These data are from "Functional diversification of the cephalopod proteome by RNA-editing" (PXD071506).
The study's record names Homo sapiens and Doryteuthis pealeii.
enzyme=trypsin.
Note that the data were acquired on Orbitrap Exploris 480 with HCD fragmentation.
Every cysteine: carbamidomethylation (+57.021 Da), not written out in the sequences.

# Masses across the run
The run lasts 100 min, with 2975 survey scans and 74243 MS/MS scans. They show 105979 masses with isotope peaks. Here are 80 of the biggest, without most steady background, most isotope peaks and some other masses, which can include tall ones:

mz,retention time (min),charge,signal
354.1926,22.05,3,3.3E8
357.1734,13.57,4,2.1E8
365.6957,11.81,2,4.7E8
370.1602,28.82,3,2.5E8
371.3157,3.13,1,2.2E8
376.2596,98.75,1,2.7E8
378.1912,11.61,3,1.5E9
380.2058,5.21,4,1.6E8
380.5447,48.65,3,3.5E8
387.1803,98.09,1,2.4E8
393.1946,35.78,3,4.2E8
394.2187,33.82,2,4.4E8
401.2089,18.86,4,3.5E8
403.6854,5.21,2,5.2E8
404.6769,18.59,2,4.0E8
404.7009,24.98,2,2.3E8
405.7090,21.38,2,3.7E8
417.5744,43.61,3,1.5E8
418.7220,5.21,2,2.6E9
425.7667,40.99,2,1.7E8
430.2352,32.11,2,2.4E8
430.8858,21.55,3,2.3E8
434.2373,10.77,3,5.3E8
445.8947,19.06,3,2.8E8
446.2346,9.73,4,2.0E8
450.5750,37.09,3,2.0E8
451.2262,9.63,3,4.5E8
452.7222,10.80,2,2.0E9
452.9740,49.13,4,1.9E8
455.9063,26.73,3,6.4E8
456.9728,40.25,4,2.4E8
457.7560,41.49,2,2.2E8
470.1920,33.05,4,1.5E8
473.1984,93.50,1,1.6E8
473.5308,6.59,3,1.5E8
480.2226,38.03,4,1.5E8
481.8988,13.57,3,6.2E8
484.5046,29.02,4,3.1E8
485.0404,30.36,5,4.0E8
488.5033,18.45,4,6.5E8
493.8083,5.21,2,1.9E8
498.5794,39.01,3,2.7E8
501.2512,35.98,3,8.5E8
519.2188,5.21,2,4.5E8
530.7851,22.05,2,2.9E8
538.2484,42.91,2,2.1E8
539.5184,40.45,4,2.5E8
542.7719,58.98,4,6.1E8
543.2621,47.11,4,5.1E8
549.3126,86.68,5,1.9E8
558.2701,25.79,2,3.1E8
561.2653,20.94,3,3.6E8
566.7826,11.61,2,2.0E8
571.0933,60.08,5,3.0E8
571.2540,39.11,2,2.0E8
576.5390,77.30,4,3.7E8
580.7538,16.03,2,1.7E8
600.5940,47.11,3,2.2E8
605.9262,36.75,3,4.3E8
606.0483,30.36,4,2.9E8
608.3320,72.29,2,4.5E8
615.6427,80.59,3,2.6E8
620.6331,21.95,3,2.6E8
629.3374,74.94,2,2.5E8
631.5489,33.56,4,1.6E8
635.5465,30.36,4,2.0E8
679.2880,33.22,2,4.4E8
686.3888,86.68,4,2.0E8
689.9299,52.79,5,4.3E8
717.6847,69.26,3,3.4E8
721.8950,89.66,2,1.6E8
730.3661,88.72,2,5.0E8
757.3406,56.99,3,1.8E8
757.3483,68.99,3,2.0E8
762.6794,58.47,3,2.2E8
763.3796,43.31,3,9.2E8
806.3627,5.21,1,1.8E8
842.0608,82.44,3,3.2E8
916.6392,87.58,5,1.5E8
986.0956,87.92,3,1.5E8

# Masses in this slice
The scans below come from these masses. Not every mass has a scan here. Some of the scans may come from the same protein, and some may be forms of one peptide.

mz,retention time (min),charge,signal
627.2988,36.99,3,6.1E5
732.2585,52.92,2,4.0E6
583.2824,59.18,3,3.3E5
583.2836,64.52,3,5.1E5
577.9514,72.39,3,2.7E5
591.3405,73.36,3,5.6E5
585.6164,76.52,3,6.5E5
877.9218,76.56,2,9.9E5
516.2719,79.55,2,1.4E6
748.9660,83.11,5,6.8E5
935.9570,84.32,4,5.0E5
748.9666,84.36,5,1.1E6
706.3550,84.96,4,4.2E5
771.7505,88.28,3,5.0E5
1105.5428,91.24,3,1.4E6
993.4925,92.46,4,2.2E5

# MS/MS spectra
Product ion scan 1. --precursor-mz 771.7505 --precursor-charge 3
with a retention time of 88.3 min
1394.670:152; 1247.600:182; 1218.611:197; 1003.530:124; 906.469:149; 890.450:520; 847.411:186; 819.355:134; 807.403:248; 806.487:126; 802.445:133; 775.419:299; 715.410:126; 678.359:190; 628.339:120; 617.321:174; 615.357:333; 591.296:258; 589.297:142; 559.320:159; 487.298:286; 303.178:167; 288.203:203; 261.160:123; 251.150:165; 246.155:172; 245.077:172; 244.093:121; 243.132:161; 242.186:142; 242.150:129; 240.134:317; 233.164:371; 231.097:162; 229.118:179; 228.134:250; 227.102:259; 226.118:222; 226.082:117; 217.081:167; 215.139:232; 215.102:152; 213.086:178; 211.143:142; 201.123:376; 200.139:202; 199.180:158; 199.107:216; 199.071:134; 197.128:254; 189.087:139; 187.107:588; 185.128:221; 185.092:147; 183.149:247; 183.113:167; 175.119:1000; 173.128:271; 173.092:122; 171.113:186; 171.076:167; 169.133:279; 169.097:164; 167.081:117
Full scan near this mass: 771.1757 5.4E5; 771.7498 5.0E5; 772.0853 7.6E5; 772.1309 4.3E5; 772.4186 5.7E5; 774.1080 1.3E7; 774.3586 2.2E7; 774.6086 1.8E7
Likeliest peptide: NSKLHIIIFDEIDAICKQR
Confidence in the match: near certain
Ions assigned: 175.119 -> y1 +R | 303.178 -> y2 +Q | 591.296 -> y4 +CK | 775.419 -> y6 +AI | 890.450 -> y7 +D | 1003.530 -> y8 +I | 1247.600 -> y10 +DE | 1394.670 -> y11 +F | 806.487 -> b7

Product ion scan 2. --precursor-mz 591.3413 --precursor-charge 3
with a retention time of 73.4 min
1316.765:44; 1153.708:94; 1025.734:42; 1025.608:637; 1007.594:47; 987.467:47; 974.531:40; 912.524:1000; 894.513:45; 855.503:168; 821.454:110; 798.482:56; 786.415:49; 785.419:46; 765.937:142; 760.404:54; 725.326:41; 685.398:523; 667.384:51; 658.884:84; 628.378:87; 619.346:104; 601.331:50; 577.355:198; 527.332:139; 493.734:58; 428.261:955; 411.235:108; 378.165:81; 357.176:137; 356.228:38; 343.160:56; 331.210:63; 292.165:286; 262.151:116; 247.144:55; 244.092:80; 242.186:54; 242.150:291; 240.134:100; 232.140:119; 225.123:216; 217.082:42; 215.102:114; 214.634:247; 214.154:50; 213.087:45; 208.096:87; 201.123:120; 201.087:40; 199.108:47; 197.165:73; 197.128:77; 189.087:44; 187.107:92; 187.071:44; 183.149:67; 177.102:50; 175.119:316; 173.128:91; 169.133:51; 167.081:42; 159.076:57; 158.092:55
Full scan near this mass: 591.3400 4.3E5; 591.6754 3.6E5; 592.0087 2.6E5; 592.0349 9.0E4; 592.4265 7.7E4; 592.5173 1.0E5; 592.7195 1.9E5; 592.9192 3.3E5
Likeliest peptide: LQDVYKIGGIGTVPVGR
Confidence in the match: near certain
Ions assigned: 175.119 -> y1 +R | 232.140 -> y2 +G | 331.210 -> y3 +V | 428.261 -> y4 +P | 214.634 -> y4²⁺ | 527.332 -> y5 +V | 628.378 -> y6 +T | 685.398 -> y7 +G | 798.482 -> y8 +I | 855.503 -> y9 +G | 912.524 -> y10 +G | 1025.608 -> y11 +I | 1153.708 -> y12 +K | 577.355 -> y12²⁺ | 1316.765 -> y13 +Y | 658.884 -> y13²⁺ | 765.937 -> y15²⁺ +DV | 242.150 -> b2 +LQ | 357.176 -> b3 +D | 974.531 -> b9 | 158.092 -> y1-NH3 | 411.235 -> y4-NH3 | 667.384 -> y7-H2O | 894.513 -> y10-H2O | 1007.594 -> y11-H2O | 821.454 -> y16-NH3²⁺ | 225.123 -> b2-NH3 | 214.154 -> a2 | 159.076 -> int GT | 169.133 -> int VP-CO | 173.128 -> int TV-CO | 187.107 -> int DV-CO | 197.128 -> int VP | 201.123 -> int TV | 215.102 -> int DV | 242.186 -> int KI | 244.092 -> int QD | 292.165 -> int YK | 343.160 -> int QDV | 356.228 -> int KIGG | 378.165 -> int DVY

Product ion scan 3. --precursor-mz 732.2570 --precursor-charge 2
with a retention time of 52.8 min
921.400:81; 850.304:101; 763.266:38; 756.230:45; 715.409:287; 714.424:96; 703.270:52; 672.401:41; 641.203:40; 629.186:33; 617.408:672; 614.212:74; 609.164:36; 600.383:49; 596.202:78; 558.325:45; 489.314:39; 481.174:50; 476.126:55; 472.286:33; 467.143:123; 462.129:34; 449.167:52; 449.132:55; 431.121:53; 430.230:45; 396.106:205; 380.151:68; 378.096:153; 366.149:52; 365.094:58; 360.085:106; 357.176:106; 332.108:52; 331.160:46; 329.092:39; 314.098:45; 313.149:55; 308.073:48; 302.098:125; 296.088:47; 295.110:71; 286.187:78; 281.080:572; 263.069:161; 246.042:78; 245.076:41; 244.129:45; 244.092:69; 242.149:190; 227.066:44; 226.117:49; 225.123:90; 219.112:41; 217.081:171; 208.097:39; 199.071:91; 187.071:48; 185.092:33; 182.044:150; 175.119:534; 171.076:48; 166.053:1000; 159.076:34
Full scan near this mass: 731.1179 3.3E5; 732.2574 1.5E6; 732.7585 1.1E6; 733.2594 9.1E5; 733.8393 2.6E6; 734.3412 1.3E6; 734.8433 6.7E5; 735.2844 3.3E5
Likeliest peptide: LQDEGCM(+15.99)FADDM(+15.99)
Confidence in the match: very likely
Ions assigned: 166.053 -> y1 +M(+15.99) | 281.080 -> y2 +D | 396.106 -> y3 +D | 467.143 -> y4 +A | 614.212 -> y5 +F | 242.149 -> b2 +LQ | 357.176 -> b3 +D | 703.270 -> b6 +EGC | 850.304 -> b7 +M(+15.99) | 217.081 -> y2-CH4SO | 263.069 -> y2-H2O | 332.108 -> y3-CH4SO | 378.096 -> y3-H2O | 449.132 -> y4-H2O | 596.202 -> y5-H2O | 225.123 -> b2-NH3 | 159.076 -> int EG-CO | 187.071 -> int EG | 219.112 -> int FA | 227.066 -> int DE-H2O | 244.092 -> int QD | 245.076 -> int DE | 295.110 -> int M(+15.99)F | 302.098 -> int DEG | 308.073 -> int CM(+15.99) | 365.094 -> int GCM(+15.99) | 366.149 -> int M(+15.99)FA | 449.167 -> int FADD | 462.129 -> int DEGC | 481.174 -> int M(+15.99)FAD

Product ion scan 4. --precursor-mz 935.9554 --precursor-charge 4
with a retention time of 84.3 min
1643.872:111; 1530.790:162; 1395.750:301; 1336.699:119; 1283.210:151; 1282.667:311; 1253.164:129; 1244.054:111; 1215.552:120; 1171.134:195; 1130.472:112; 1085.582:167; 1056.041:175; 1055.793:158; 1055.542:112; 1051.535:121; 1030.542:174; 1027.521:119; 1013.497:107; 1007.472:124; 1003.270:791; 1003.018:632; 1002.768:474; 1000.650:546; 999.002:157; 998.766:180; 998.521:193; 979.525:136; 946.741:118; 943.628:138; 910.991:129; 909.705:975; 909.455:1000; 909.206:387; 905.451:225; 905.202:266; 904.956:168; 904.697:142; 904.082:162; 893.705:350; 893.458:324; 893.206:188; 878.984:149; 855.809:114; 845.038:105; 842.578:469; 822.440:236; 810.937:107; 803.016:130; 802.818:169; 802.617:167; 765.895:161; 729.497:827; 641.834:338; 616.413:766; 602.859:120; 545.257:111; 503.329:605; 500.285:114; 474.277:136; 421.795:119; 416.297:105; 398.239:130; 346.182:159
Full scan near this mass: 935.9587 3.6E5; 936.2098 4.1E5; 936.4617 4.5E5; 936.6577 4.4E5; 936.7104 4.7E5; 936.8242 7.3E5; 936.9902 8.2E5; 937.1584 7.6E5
Likeliest peptide: KESESCDCLQGFQLTHSLGGGTGSGM(+15.99)GTLLISKIR
Confidence in the match: very likely
Ions assigned: 416.297 -> y3 +KIR | 503.329 -> y4 +S | 616.413 -> y5 +I | 729.497 -> y6 +L | 842.578 -> y7 +L | 421.795 -> y7²⁺ | 943.628 -> y8 +T | 1000.650 -> y9 +G | 602.859 -> y11²⁺ +GM(+15.99) | 810.937 -> y17²⁺ | 910.991 -> y19²⁺ +SL | 979.525 -> y20²⁺ +H

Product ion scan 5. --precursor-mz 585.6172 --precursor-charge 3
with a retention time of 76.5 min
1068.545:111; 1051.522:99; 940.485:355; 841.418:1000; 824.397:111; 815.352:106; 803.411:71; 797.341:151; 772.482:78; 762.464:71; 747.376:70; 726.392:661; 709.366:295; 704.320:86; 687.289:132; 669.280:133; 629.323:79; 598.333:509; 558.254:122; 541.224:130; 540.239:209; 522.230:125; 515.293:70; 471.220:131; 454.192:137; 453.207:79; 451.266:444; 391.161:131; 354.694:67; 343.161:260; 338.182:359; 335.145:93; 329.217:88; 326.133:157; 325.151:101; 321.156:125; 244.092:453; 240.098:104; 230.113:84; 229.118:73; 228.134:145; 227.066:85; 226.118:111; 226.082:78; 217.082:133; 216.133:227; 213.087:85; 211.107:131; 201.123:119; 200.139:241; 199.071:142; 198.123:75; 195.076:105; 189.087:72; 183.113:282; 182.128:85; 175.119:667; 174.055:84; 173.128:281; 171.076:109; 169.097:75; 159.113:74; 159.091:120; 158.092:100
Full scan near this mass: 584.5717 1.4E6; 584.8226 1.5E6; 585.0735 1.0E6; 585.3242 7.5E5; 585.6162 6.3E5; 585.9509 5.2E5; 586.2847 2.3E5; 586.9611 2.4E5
Likeliest peptide: QVDQSEQVDQFLYR
Confidence in the match: near certain
Ions assigned: 175.119 -> y1 +R | 338.182 -> y2 +Y | 451.266 -> y3 +L | 598.333 -> y4 +F | 726.392 -> y5 +Q | 841.418 -> y6 +D | 940.485 -> y7 +V | 1068.545 -> y8 +Q | 228.134 -> b2 +QV | 343.161 -> b3 +D | 471.220 -> b4 +Q | 558.254 -> b5 +S | 687.289 -> b6 +E | 815.352 -> b7 +Q | 158.092 -> y1-NH3 | 321.156 -> y2-NH3 | 709.366 -> y5-NH3 | 824.397 -> y6-NH3 | 1051.522 -> y8-NH3 | 211.107 -> b2-NH3 | 325.151 -> b3-H2O | 326.133 -> b3-NH3 | 453.207 -> b4-H2O | 454.192 -> b4-NH3 | 540.239 -> b5-H2O | 541.224 -> b5-NH3 | 669.280 -> b6-H2O | 797.341 -> b7-H2O | 200.139 -> a2 | 189.087 -> int SE-CO | 199.071 -> int SE-H2O | 217.082 -> int SE | 244.092 -> int DQ | 391.161 -> int DQF

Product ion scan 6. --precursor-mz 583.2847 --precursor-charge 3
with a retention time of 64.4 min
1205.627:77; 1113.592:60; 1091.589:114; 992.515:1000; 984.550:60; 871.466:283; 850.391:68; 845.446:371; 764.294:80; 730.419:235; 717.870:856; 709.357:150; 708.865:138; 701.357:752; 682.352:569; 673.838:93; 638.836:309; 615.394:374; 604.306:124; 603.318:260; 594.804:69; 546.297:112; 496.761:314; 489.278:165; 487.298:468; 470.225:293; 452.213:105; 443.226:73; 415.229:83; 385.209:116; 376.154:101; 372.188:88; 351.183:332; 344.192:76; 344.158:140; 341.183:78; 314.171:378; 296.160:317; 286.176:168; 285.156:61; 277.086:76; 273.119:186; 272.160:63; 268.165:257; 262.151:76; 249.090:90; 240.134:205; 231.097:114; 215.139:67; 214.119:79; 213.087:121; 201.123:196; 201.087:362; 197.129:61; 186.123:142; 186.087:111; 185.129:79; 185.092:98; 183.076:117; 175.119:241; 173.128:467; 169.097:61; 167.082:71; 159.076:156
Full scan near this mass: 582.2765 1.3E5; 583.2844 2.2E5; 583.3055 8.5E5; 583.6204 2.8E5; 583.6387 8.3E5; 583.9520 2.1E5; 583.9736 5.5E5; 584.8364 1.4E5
Likeliest peptide: M(+15.99)EVQMEIGLPDEKGR
Confidence in the match: near certain
Ions assigned: 175.119 -> y1 +R | 489.278 -> y4 +EKG | 604.306 -> y5 +D | 701.357 -> y6 +P | 351.183 -> y6²⁺ | 871.466 -> y8 +GL | 984.550 -> y9 +I | 1113.592 -> y10 +E | 277.086 -> b2 +M(+15.99)E | 376.154 -> b3 +V | 764.294 -> b6 +QME | 213.087 -> b2-CH4SO | 249.090 -> a2

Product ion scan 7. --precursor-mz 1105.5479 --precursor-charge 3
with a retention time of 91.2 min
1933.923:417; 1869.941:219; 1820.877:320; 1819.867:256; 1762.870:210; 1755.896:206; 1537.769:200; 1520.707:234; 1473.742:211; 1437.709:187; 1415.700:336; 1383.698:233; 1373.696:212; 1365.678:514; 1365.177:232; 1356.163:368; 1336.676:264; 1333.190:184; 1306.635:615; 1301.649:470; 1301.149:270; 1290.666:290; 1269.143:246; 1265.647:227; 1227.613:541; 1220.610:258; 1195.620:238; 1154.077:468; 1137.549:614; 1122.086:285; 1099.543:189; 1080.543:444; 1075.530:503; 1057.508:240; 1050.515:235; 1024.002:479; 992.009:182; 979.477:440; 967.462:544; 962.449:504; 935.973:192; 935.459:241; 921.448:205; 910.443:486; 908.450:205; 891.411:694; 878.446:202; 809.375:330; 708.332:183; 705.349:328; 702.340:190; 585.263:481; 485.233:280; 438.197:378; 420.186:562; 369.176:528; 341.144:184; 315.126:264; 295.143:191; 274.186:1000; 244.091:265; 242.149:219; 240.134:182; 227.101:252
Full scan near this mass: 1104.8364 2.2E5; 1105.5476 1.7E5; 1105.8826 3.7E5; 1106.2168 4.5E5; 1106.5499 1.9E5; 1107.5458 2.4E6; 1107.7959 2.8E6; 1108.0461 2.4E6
Likeliest peptide: AVANETGAFFFLIN(+0.98)GPEIMSKLAGESESNLR as its M+1 isotope
Confidence in the match: toss-up
Ions assigned: 705.349 -> y6 | 891.411 -> y8 +GE | 962.449 -> y9 +A | 1075.530 -> y10 +L | 1290.666 -> y12 +SK | 242.149 -> b3 +AVA | 485.233 -> b5 +NE | 702.340 -> y13-H2O²⁺ | 1356.163 -> y25-NH3²⁺ | 1099.543 -> p-NH3³⁺ | 315.126 -> int ANE

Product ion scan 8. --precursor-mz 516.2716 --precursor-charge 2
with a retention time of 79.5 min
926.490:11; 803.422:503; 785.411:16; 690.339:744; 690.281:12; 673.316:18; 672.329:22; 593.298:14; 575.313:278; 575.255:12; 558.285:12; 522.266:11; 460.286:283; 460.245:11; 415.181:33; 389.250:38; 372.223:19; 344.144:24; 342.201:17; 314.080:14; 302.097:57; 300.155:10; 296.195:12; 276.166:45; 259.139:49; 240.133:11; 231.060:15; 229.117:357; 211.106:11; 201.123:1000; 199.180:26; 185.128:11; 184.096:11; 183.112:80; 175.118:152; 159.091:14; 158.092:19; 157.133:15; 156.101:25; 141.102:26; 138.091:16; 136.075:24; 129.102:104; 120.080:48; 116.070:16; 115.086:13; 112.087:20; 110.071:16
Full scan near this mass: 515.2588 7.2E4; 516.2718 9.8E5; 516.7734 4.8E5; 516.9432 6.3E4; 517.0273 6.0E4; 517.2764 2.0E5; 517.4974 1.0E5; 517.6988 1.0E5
Likeliest peptide: DLIDDALTR
Confidence in the match: near certain
Ions assigned: 175.118 -> y1 +R | 276.166 -> y2 +T | 389.250 -> y3 +L | 460.286 -> y4 +A | 575.313 -> y5 +D | 690.339 -> y6 +D | 803.422 -> y7 +I | 229.117 -> b2 +DL | 342.201 -> b3 +I | 158.092 -> y1-NH3 | 259.139 -> y2-NH3 | 372.223 -> y3-NH3 | 558.285 -> y5-NH3 | 672.329 -> y6-H2O | 673.316 -> y6-NH3 | 785.411 -> y7-H2O | 211.106 -> b2-H2O | 201.123 -> a2 | 157.133 -> int AL-CO | 185.128 -> int AL | 231.060 -> int DD | 300.155 -> int DAL | 302.097 -> int DDA | 344.144 -> int IDD | 415.181 -> int IDDA | 112.087 -> immonium R-NH3

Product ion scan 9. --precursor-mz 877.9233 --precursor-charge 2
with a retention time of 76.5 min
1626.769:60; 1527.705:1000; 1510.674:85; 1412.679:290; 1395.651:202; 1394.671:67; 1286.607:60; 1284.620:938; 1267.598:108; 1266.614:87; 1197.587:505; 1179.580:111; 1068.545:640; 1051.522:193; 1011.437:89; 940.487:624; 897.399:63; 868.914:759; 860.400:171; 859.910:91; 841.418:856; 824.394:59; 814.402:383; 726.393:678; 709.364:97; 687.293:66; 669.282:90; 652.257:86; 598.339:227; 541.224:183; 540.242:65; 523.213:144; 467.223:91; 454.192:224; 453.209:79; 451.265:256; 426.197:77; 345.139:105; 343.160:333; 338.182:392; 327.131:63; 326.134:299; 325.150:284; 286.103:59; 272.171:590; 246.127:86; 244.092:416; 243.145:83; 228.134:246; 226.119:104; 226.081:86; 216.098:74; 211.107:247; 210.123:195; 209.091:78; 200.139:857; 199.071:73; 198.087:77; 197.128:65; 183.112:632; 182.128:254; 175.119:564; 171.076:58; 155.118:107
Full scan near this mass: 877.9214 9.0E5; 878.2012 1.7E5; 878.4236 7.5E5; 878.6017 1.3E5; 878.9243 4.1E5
The same neutral mass as scan 5, at another charge and at about the same time. Shared peaks include that scan's y1, y2, y3, y4, y5, y6, y7 and y8.
Likeliest peptide: QVDQSEQVDQFLYR
Confidence in the match: near certain
Ions assigned: 175.119 -> y1 +R | 338.182 -> y2 +Y | 451.265 -> y3 +L | 598.339 -> y4 +F | 726.393 -> y5 +Q | 841.418 -> y6 +D | 940.487 -> y7 +V | 1068.545 -> y8 +Q | 1197.587 -> y9 +E | 1284.620 -> y10 +S | 1412.679 -> y11 +Q | 1527.705 -> y12 +D | 1626.769 -> y13 +V | 228.134 -> b2 +QV | 343.160 -> b3 +D | 687.293 -> b6 +QSE | 709.364 -> y5-NH3 | 824.394 -> y6-NH3 | 1051.522 -> y8-NH3 | 1179.580 -> y9-H2O | 1266.614 -> y10-H2O | 1267.598 -> y10-NH3 | 1394.671 -> y11-H2O | 1395.651 -> y11-NH3 | 1510.674 -> y12-NH3 | 210.123 -> b2-H2O | 211.107 -> b2-NH3 | 325.150 -> b3-H2O | 326.134 -> b3-NH3 | 453.209 -> b4-H2O | 454.192 -> b4-NH3 | 540.242 -> b5-H2O | 541.224 -> b5-NH3 | 669.282 -> b6-H2O | 897.399 -> b8-NH3 | 1011.437 -> b9-H2O | 200.139 -> a2 | 868.914 -> p-H2O²⁺ | 198.087 -> int QS-H2O | 216.098 -> int QS | 244.092 -> int DQ | 327.131 -> int QSE-H2O | 345.139 -> int QSE

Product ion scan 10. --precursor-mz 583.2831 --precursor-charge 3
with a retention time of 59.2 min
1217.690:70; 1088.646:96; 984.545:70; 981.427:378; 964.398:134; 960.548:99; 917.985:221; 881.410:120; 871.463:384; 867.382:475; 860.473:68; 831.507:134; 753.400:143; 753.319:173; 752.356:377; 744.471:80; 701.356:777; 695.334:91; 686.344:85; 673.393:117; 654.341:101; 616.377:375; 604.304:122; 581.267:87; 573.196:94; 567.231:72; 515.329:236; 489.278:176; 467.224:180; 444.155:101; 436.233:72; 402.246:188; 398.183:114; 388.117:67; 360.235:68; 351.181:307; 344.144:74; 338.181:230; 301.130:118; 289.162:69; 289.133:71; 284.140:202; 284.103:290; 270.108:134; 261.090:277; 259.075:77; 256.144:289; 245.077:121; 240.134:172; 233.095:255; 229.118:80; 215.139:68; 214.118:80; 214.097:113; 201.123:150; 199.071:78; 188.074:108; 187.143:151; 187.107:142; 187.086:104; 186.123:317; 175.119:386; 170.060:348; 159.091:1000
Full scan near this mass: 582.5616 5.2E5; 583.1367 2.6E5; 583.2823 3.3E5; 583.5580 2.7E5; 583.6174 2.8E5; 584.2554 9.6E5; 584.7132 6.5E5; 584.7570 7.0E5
Same precursor as scan 6, but 5 min earlier. A modification may sit on another residue here, which would move the fragments between the two sites. The peaks in common include scan 6's y1, y4, y5, y6, y6²⁺, y8 and y9.
Likeliest peptide: MEVQM(+15.99)EIGLPDEKGR
Confidence in the match: very likely
Ions assigned: 175.119 -> y1 +R | 360.235 -> y3 +KG | 489.278 -> y4 +E | 604.304 -> y5 +D | 701.356 -> y6 +P | 351.181 -> y6²⁺ | 871.463 -> y8 +GL | 436.233 -> y8²⁺ | 984.545 -> y9 +I | 261.090 -> b2 +ME | 233.095 -> a2

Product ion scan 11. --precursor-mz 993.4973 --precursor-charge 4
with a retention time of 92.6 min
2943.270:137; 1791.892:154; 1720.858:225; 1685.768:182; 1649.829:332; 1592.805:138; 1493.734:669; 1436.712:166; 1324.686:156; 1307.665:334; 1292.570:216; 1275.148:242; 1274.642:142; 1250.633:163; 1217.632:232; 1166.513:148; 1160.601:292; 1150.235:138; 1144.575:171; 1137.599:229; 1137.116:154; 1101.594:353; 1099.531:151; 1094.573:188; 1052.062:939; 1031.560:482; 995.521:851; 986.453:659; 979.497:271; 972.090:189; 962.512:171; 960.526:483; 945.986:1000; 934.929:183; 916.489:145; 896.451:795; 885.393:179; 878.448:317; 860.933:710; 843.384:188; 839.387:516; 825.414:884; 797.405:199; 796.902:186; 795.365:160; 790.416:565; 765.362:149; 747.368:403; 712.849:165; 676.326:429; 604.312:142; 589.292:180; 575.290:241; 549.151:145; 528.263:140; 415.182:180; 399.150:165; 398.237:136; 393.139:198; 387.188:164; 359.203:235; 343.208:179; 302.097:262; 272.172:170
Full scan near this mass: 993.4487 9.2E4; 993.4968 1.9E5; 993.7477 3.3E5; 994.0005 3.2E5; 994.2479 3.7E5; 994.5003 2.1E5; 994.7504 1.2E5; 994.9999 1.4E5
Likeliest peptide: DFIKN(+0.98)MITGTSQADCAVLIVAAGVGEFEAGISKNGQTR as its M+1 isotope
Confidence in the match: likely
Could also be: DFIKNMITGTSQ(+0.98)ADCAVLIVAAGVGEFEAGISKNGQTR as its M+1 isotope (long shot)
Ions assigned (best match): 575.290 -> y5 | 790.416 -> y7 +SK | 960.526 -> y9 +GI | 1031.560 -> y10 +A | 1160.601 -> y11 +E | 1307.665 -> y12 +F | 1436.712 -> y13 +E | 1493.734 -> y14 +G | 747.368 -> y14²⁺ | 1592.805 -> y15 +V | 796.902 -> y15²⁺ | 1649.829 -> y16 +G | 825.414 -> y16²⁺ | 1720.858 -> y17 +A | 860.933 -> y17²⁺ | 1791.892 -> y18 +A | 896.451 -> y18²⁺ | 945.986 -> y19²⁺ +V | 878.448 -> y26³⁺ | 797.405 -> y15²⁺ M+1

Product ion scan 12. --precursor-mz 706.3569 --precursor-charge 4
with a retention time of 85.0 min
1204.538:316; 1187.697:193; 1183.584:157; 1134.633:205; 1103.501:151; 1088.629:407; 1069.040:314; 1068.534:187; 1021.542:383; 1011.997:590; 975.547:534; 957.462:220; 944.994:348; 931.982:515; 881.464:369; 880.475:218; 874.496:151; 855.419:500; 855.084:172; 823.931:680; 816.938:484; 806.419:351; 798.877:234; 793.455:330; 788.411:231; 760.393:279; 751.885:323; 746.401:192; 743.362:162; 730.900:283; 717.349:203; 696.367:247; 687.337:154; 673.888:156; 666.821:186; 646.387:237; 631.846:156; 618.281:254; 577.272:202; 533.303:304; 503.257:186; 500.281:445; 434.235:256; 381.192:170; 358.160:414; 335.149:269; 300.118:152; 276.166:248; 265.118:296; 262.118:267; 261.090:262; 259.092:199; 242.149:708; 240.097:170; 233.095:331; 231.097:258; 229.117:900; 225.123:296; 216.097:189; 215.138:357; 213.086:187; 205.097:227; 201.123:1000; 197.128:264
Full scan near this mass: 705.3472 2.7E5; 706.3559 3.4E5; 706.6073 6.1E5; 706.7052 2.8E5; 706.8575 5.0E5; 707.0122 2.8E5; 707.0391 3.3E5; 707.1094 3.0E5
Likeliest peptide: LQQSTELCTELQEQLSKTKLECR
Confidence in the match: near certain
Ions assigned: 335.149 -> y2 +CR | 577.272 -> y4 +LE | 806.419 -> y6 +TK | 1021.542 -> y8 +SK | 1134.633 -> y9 +L | 631.846 -> y10²⁺ +Q | 696.367 -> y11²⁺ +E | 760.393 -> y12²⁺ +Q | 816.938 -> y13²⁺ +L | 881.464 -> y14²⁺ +E | 931.982 -> y15²⁺ +T | 1011.997 -> y16²⁺ +C | 1068.534 -> y17²⁺ +L | 1183.584 -> y19²⁺ +TE | 242.149 -> b2 +LQ | 788.411 -> y6-H2O | 751.885 -> y12-NH3²⁺ | 225.123 -> b2-NH3 | 1069.040 -> y17²⁺ M+1

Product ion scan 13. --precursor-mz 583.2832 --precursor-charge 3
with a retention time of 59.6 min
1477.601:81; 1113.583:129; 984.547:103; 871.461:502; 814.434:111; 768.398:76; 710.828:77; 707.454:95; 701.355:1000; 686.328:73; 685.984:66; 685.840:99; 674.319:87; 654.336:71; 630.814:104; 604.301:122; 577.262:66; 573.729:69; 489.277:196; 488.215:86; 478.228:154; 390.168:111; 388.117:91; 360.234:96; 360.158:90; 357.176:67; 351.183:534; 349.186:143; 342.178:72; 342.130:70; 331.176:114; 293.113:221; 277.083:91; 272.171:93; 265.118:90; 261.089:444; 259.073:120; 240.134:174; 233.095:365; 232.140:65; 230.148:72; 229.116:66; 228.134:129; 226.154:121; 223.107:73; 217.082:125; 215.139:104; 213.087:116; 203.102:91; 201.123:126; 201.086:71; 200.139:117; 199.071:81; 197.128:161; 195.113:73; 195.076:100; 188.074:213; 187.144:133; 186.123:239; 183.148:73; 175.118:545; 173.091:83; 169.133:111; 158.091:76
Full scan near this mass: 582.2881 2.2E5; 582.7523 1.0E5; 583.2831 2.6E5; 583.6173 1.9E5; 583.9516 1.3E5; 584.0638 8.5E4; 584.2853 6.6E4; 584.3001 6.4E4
The same precursor as scan 10 and at about the same time. Shared peaks include scan 10's y1, y3, y4, y5, y6, y6²⁺, y8 and y9.
Likeliest peptide: MEVQM(+15.99)EIGLPDEKGR
Confidence in the match: near certain
Ions assigned: 175.118 -> y1 +R | 232.140 -> y2 +G | 360.234 -> y3 +K | 489.277 -> y4 +E | 604.301 -> y5 +D | 701.355 -> y6 +P | 351.183 -> y6²⁺ | 814.434 -> y7 +L | 871.461 -> y8 +G | 984.547 -> y9 +I | 1113.583 -> y10 +E | 630.814 -> y11²⁺ +M(+15.99) | 261.089 -> b2 +ME | 360.158 -> b3 +V | 488.215 -> b4 +Q | 158.091 -> y1-NH3 | 342.178 -> y6-H2O²⁺ | 685.840 -> y12-H2O²⁺ | 686.328 -> y12-NH3²⁺ | 233.095 -> a2 | 186.123 -> int KG | 200.139 -> int VQ-CO | 201.123 -> int EV-CO | 213.087 -> int PD | 228.134 -> int VQ | 229.116 -> int EV | 259.073 -> int M(+15.99)E-H2O | 277.083 -> int M(+15.99)E | 342.130 -> int PDE | 357.176 -> int EVQ | 390.168 -> int M(+15.99)EI

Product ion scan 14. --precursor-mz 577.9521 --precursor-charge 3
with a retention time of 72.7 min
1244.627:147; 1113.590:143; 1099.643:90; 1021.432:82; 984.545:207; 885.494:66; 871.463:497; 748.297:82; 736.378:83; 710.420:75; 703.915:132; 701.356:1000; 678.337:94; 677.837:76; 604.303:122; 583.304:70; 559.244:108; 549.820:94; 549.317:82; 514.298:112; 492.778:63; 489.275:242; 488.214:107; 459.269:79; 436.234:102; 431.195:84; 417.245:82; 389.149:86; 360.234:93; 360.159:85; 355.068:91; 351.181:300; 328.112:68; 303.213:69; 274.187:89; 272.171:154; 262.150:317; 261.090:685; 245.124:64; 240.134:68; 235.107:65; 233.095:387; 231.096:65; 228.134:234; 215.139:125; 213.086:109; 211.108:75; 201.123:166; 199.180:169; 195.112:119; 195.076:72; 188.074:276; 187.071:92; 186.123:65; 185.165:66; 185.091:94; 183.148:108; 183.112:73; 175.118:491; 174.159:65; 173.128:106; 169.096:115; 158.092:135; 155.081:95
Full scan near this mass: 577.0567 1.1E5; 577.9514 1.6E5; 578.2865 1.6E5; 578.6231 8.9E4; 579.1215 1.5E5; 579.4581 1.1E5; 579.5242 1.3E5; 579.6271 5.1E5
Against scan 10, this peptide measures about 15.99 Da lighter. The peaks in common include that scan's y3, y4, y5, y6, y6²⁺, y8, y8²⁺ and y9.
Likeliest peptide: MEVQMEIGLPDEKGR
Confidence in the match: near certain
Ions assigned: 175.118 -> y1 +R | 360.234 -> y3 +KG | 489.275 -> y4 +E | 604.303 -> y5 +D | 701.356 -> y6 +P | 351.181 -> y6²⁺ | 871.463 -> y8 +GL | 436.234 -> y8²⁺ | 984.545 -> y9 +I | 492.778 -> y9²⁺ | 1113.590 -> y10 +E | 1244.627 -> y11 +M | 736.378 -> y13²⁺ +VQ | 261.090 -> b2 +ME | 360.159 -> b3 +V | 488.214 -> b4 +Q | 748.297 -> b6 +ME | 158.092 -> y1-NH3 | 677.837 -> y12-H2O²⁺ | 678.337 -> y12-NH3²⁺ | 233.095 -> a2 | 185.091 -> int PD-CO | 186.123 -> int KG | 213.086 -> int PD | 228.134 -> int VQ | 389.149 -> int QME | 431.195 -> int MEIG

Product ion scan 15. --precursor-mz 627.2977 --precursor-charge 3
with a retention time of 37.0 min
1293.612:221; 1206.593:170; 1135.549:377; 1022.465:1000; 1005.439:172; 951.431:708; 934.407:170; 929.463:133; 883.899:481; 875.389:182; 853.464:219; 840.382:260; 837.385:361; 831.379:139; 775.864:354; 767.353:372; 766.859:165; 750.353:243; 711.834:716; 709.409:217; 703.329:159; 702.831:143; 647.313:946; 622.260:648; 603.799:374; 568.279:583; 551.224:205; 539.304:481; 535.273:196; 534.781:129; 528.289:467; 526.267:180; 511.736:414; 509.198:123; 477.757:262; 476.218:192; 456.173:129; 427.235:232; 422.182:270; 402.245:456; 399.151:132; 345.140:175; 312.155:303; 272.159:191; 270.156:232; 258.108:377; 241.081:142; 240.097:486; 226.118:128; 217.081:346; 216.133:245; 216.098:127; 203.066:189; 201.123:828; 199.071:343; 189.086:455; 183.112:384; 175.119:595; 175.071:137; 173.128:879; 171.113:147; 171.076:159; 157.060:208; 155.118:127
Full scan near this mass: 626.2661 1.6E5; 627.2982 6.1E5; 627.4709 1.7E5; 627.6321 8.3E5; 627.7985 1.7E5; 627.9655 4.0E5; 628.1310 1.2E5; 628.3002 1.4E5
Likeliest peptide: LSEQESALANSKAESCR
Confidence in the match: near certain
Ions assigned: 175.119 -> y1 +R | 422.182 -> y3 +SC | 551.224 -> y4 +E | 622.260 -> y5 +A | 750.353 -> y6 +K | 837.385 -> y7 +S | 951.431 -> y8 +N | 476.218 -> y8²⁺ | 1022.465 -> y9 +A | 511.736 -> y9²⁺ | 1135.549 -> y10 +L | 568.279 -> y10²⁺ | 1206.593 -> y11 +A | 603.799 -> y11²⁺ | 1293.612 -> y12 +S | 647.313 -> y12²⁺ | 711.834 -> y13²⁺ +E | 775.864 -> y14²⁺ +Q | 840.382 -> y15²⁺ +E | 883.899 -> y16²⁺ +S | 201.123 -> b2 +LS | 929.463 -> b9 | 934.407 -> y8-NH3 | 1005.439 -> y9-NH3 | 702.831 -> y13-H2O²⁺ | 766.859 -> y14-H2O²⁺ | 767.353 -> y14-NH3²⁺ | 831.379 -> y15-H2O²⁺ | 875.389 -> y16-NH3²⁺ | 183.112 -> b2-H2O | 312.155 -> b3-H2O | 173.128 -> a2 | 189.086 -> int SE-CO | 199.071 -> int SE-H2O | 216.133 -> int SK | 217.081 -> int SE | 240.097 -> int EQ-H2O | 258.108 -> int EQ | 272.159 -> int SAL | 345.140 -> int SEQ | 703.329 -> y13-H2O²⁺ M+1

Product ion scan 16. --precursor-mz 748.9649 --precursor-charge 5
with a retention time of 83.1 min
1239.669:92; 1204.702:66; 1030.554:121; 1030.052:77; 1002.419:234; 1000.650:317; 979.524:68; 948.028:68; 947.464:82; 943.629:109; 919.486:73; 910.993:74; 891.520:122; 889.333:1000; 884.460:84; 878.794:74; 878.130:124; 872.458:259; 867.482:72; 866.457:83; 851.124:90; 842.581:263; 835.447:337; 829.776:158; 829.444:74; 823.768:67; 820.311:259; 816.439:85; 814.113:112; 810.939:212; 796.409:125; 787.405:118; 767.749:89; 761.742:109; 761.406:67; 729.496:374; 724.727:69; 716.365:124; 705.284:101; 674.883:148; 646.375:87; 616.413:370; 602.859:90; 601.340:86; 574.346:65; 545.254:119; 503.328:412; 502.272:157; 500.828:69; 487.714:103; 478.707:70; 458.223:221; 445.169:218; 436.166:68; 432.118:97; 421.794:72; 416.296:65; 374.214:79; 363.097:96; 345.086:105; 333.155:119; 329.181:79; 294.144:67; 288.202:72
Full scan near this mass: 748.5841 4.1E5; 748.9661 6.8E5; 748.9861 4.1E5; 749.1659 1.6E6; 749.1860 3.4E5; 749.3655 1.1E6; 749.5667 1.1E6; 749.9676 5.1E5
Same neutral mass as scan 4, at another charge. Shared peaks include scan 4's y7, y7²⁺, y8, y9, y11²⁺, y17²⁺, y19²⁺ and y20²⁺.
Likeliest peptide: KESESCDCLQGFQLTHSLGGGTGSGM(+15.99)GTLLISKIR
Confidence in the match: near certain
Ions assigned: 288.202 -> y2 +IR | 416.296 -> y3 +K | 503.328 -> y4 +S | 616.413 -> y5 +I | 729.496 -> y6 +L | 842.581 -> y7 +L | 421.794 -> y7²⁺ | 943.629 -> y8 +T | 1000.650 -> y9 +G | 500.828 -> y9²⁺ | 574.346 -> y10²⁺ +M(+15.99) | 1204.702 -> y11 +G | 602.859 -> y11²⁺ | 646.375 -> y12²⁺ +S | 674.883 -> y13²⁺ +G | 810.939 -> y17²⁺ | 867.482 -> y18²⁺ +L | 910.993 -> y19²⁺ +S | 979.524 -> y20²⁺ +H | 1030.052 -> y21²⁺ +T | 724.727 -> y22³⁺ +L | 816.439 -> y24³⁺ +FQ | 835.447 -> y25³⁺ +G | 878.130 -> y26³⁺ +Q | 333.155 -> int QGF | 345.086 -> int SCD-H2O | 363.097 -> int SCD | 1030.554 -> y21²⁺ M+1

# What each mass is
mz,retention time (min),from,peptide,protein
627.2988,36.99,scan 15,LSEQESALANSKAESCR,Dix
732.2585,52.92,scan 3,LQDEGCM(+15.99)FADDM(+15.99),nsf
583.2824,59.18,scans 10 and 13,MEVQM(+15.99)EIGLPDEKGR,nsf
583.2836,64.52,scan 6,M(+15.99)EVQMEIGLPDEKGR,nsf
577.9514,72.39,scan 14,MEVQMEIGLPDEKGR,nsf
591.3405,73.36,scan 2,LQDVYKIGGIGTVPVGR,EEF1A1 (or a close relative)
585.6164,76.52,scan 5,QVDQSEQVDQFLYR,nsf
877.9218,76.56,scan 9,QVDQSEQVDQFLYR,nsf
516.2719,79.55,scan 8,DLIDDALTR,nsf
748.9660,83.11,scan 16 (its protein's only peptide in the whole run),KESESCDCLQGFQLTHSLGGGTGSGM(+15.99)GTLLISKIR,TUBB2A (or a close relative) (rests on one peptide)
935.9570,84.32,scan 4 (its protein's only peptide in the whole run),KESESCDCLQGFQLTHSLGGGTGSGM(+15.99)GTLLISKIR,TUBB2A (or a close relative) (rests on one peptide)
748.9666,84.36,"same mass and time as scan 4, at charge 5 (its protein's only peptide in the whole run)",KESESCDCLQGFQLTHSLGGGTGSGM(+15.99)GTLLISKIR,TUBB2A (or a close relative) (rests on one peptide)
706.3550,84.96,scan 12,LQQSTELCTELQEQLSKTKLECR,Dix
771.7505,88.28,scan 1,NSKLHIIIFDEIDAICKQR,nsf
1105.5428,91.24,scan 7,AVANETGAFFFLIN(+0.98)GPEIMSKLAGESESNLR as its M+1 isotope (uncertain),"VCP, if the peptide is right"
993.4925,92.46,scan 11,DFIKN(+0.98)MITGTSQADCAVLIVAAGVGEFEAGISKNGQTR as its M+1 isotope (uncertain),EEF1A1 (or a close relative)

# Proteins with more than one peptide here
- Scans 1, 3, 5, 6, 8, 9, 10, 13 and 14: 5 peptides of Vesicle-fusing ATPase (nsf, O46136, Doryteuthis pealeii). These scans cover residues 176-194, 234-242, 246-260 and 575-600 of its 600 residues.
- Scans 2 and 11: 2 peptides of Elongation factor 1-alpha 1 (EEF1A1, P68104, Homo sapiens). These scans cover residues 97-134 and 250-266 of its 462 residues. Each could also come from a close relative.
- Scans 12 and 15: 2 peptides of Dixin (Dix, A0A8E6UIC7, Doryteuthis pealeii). These scans cover residues 331-353 and 366-382 of its 642 residues.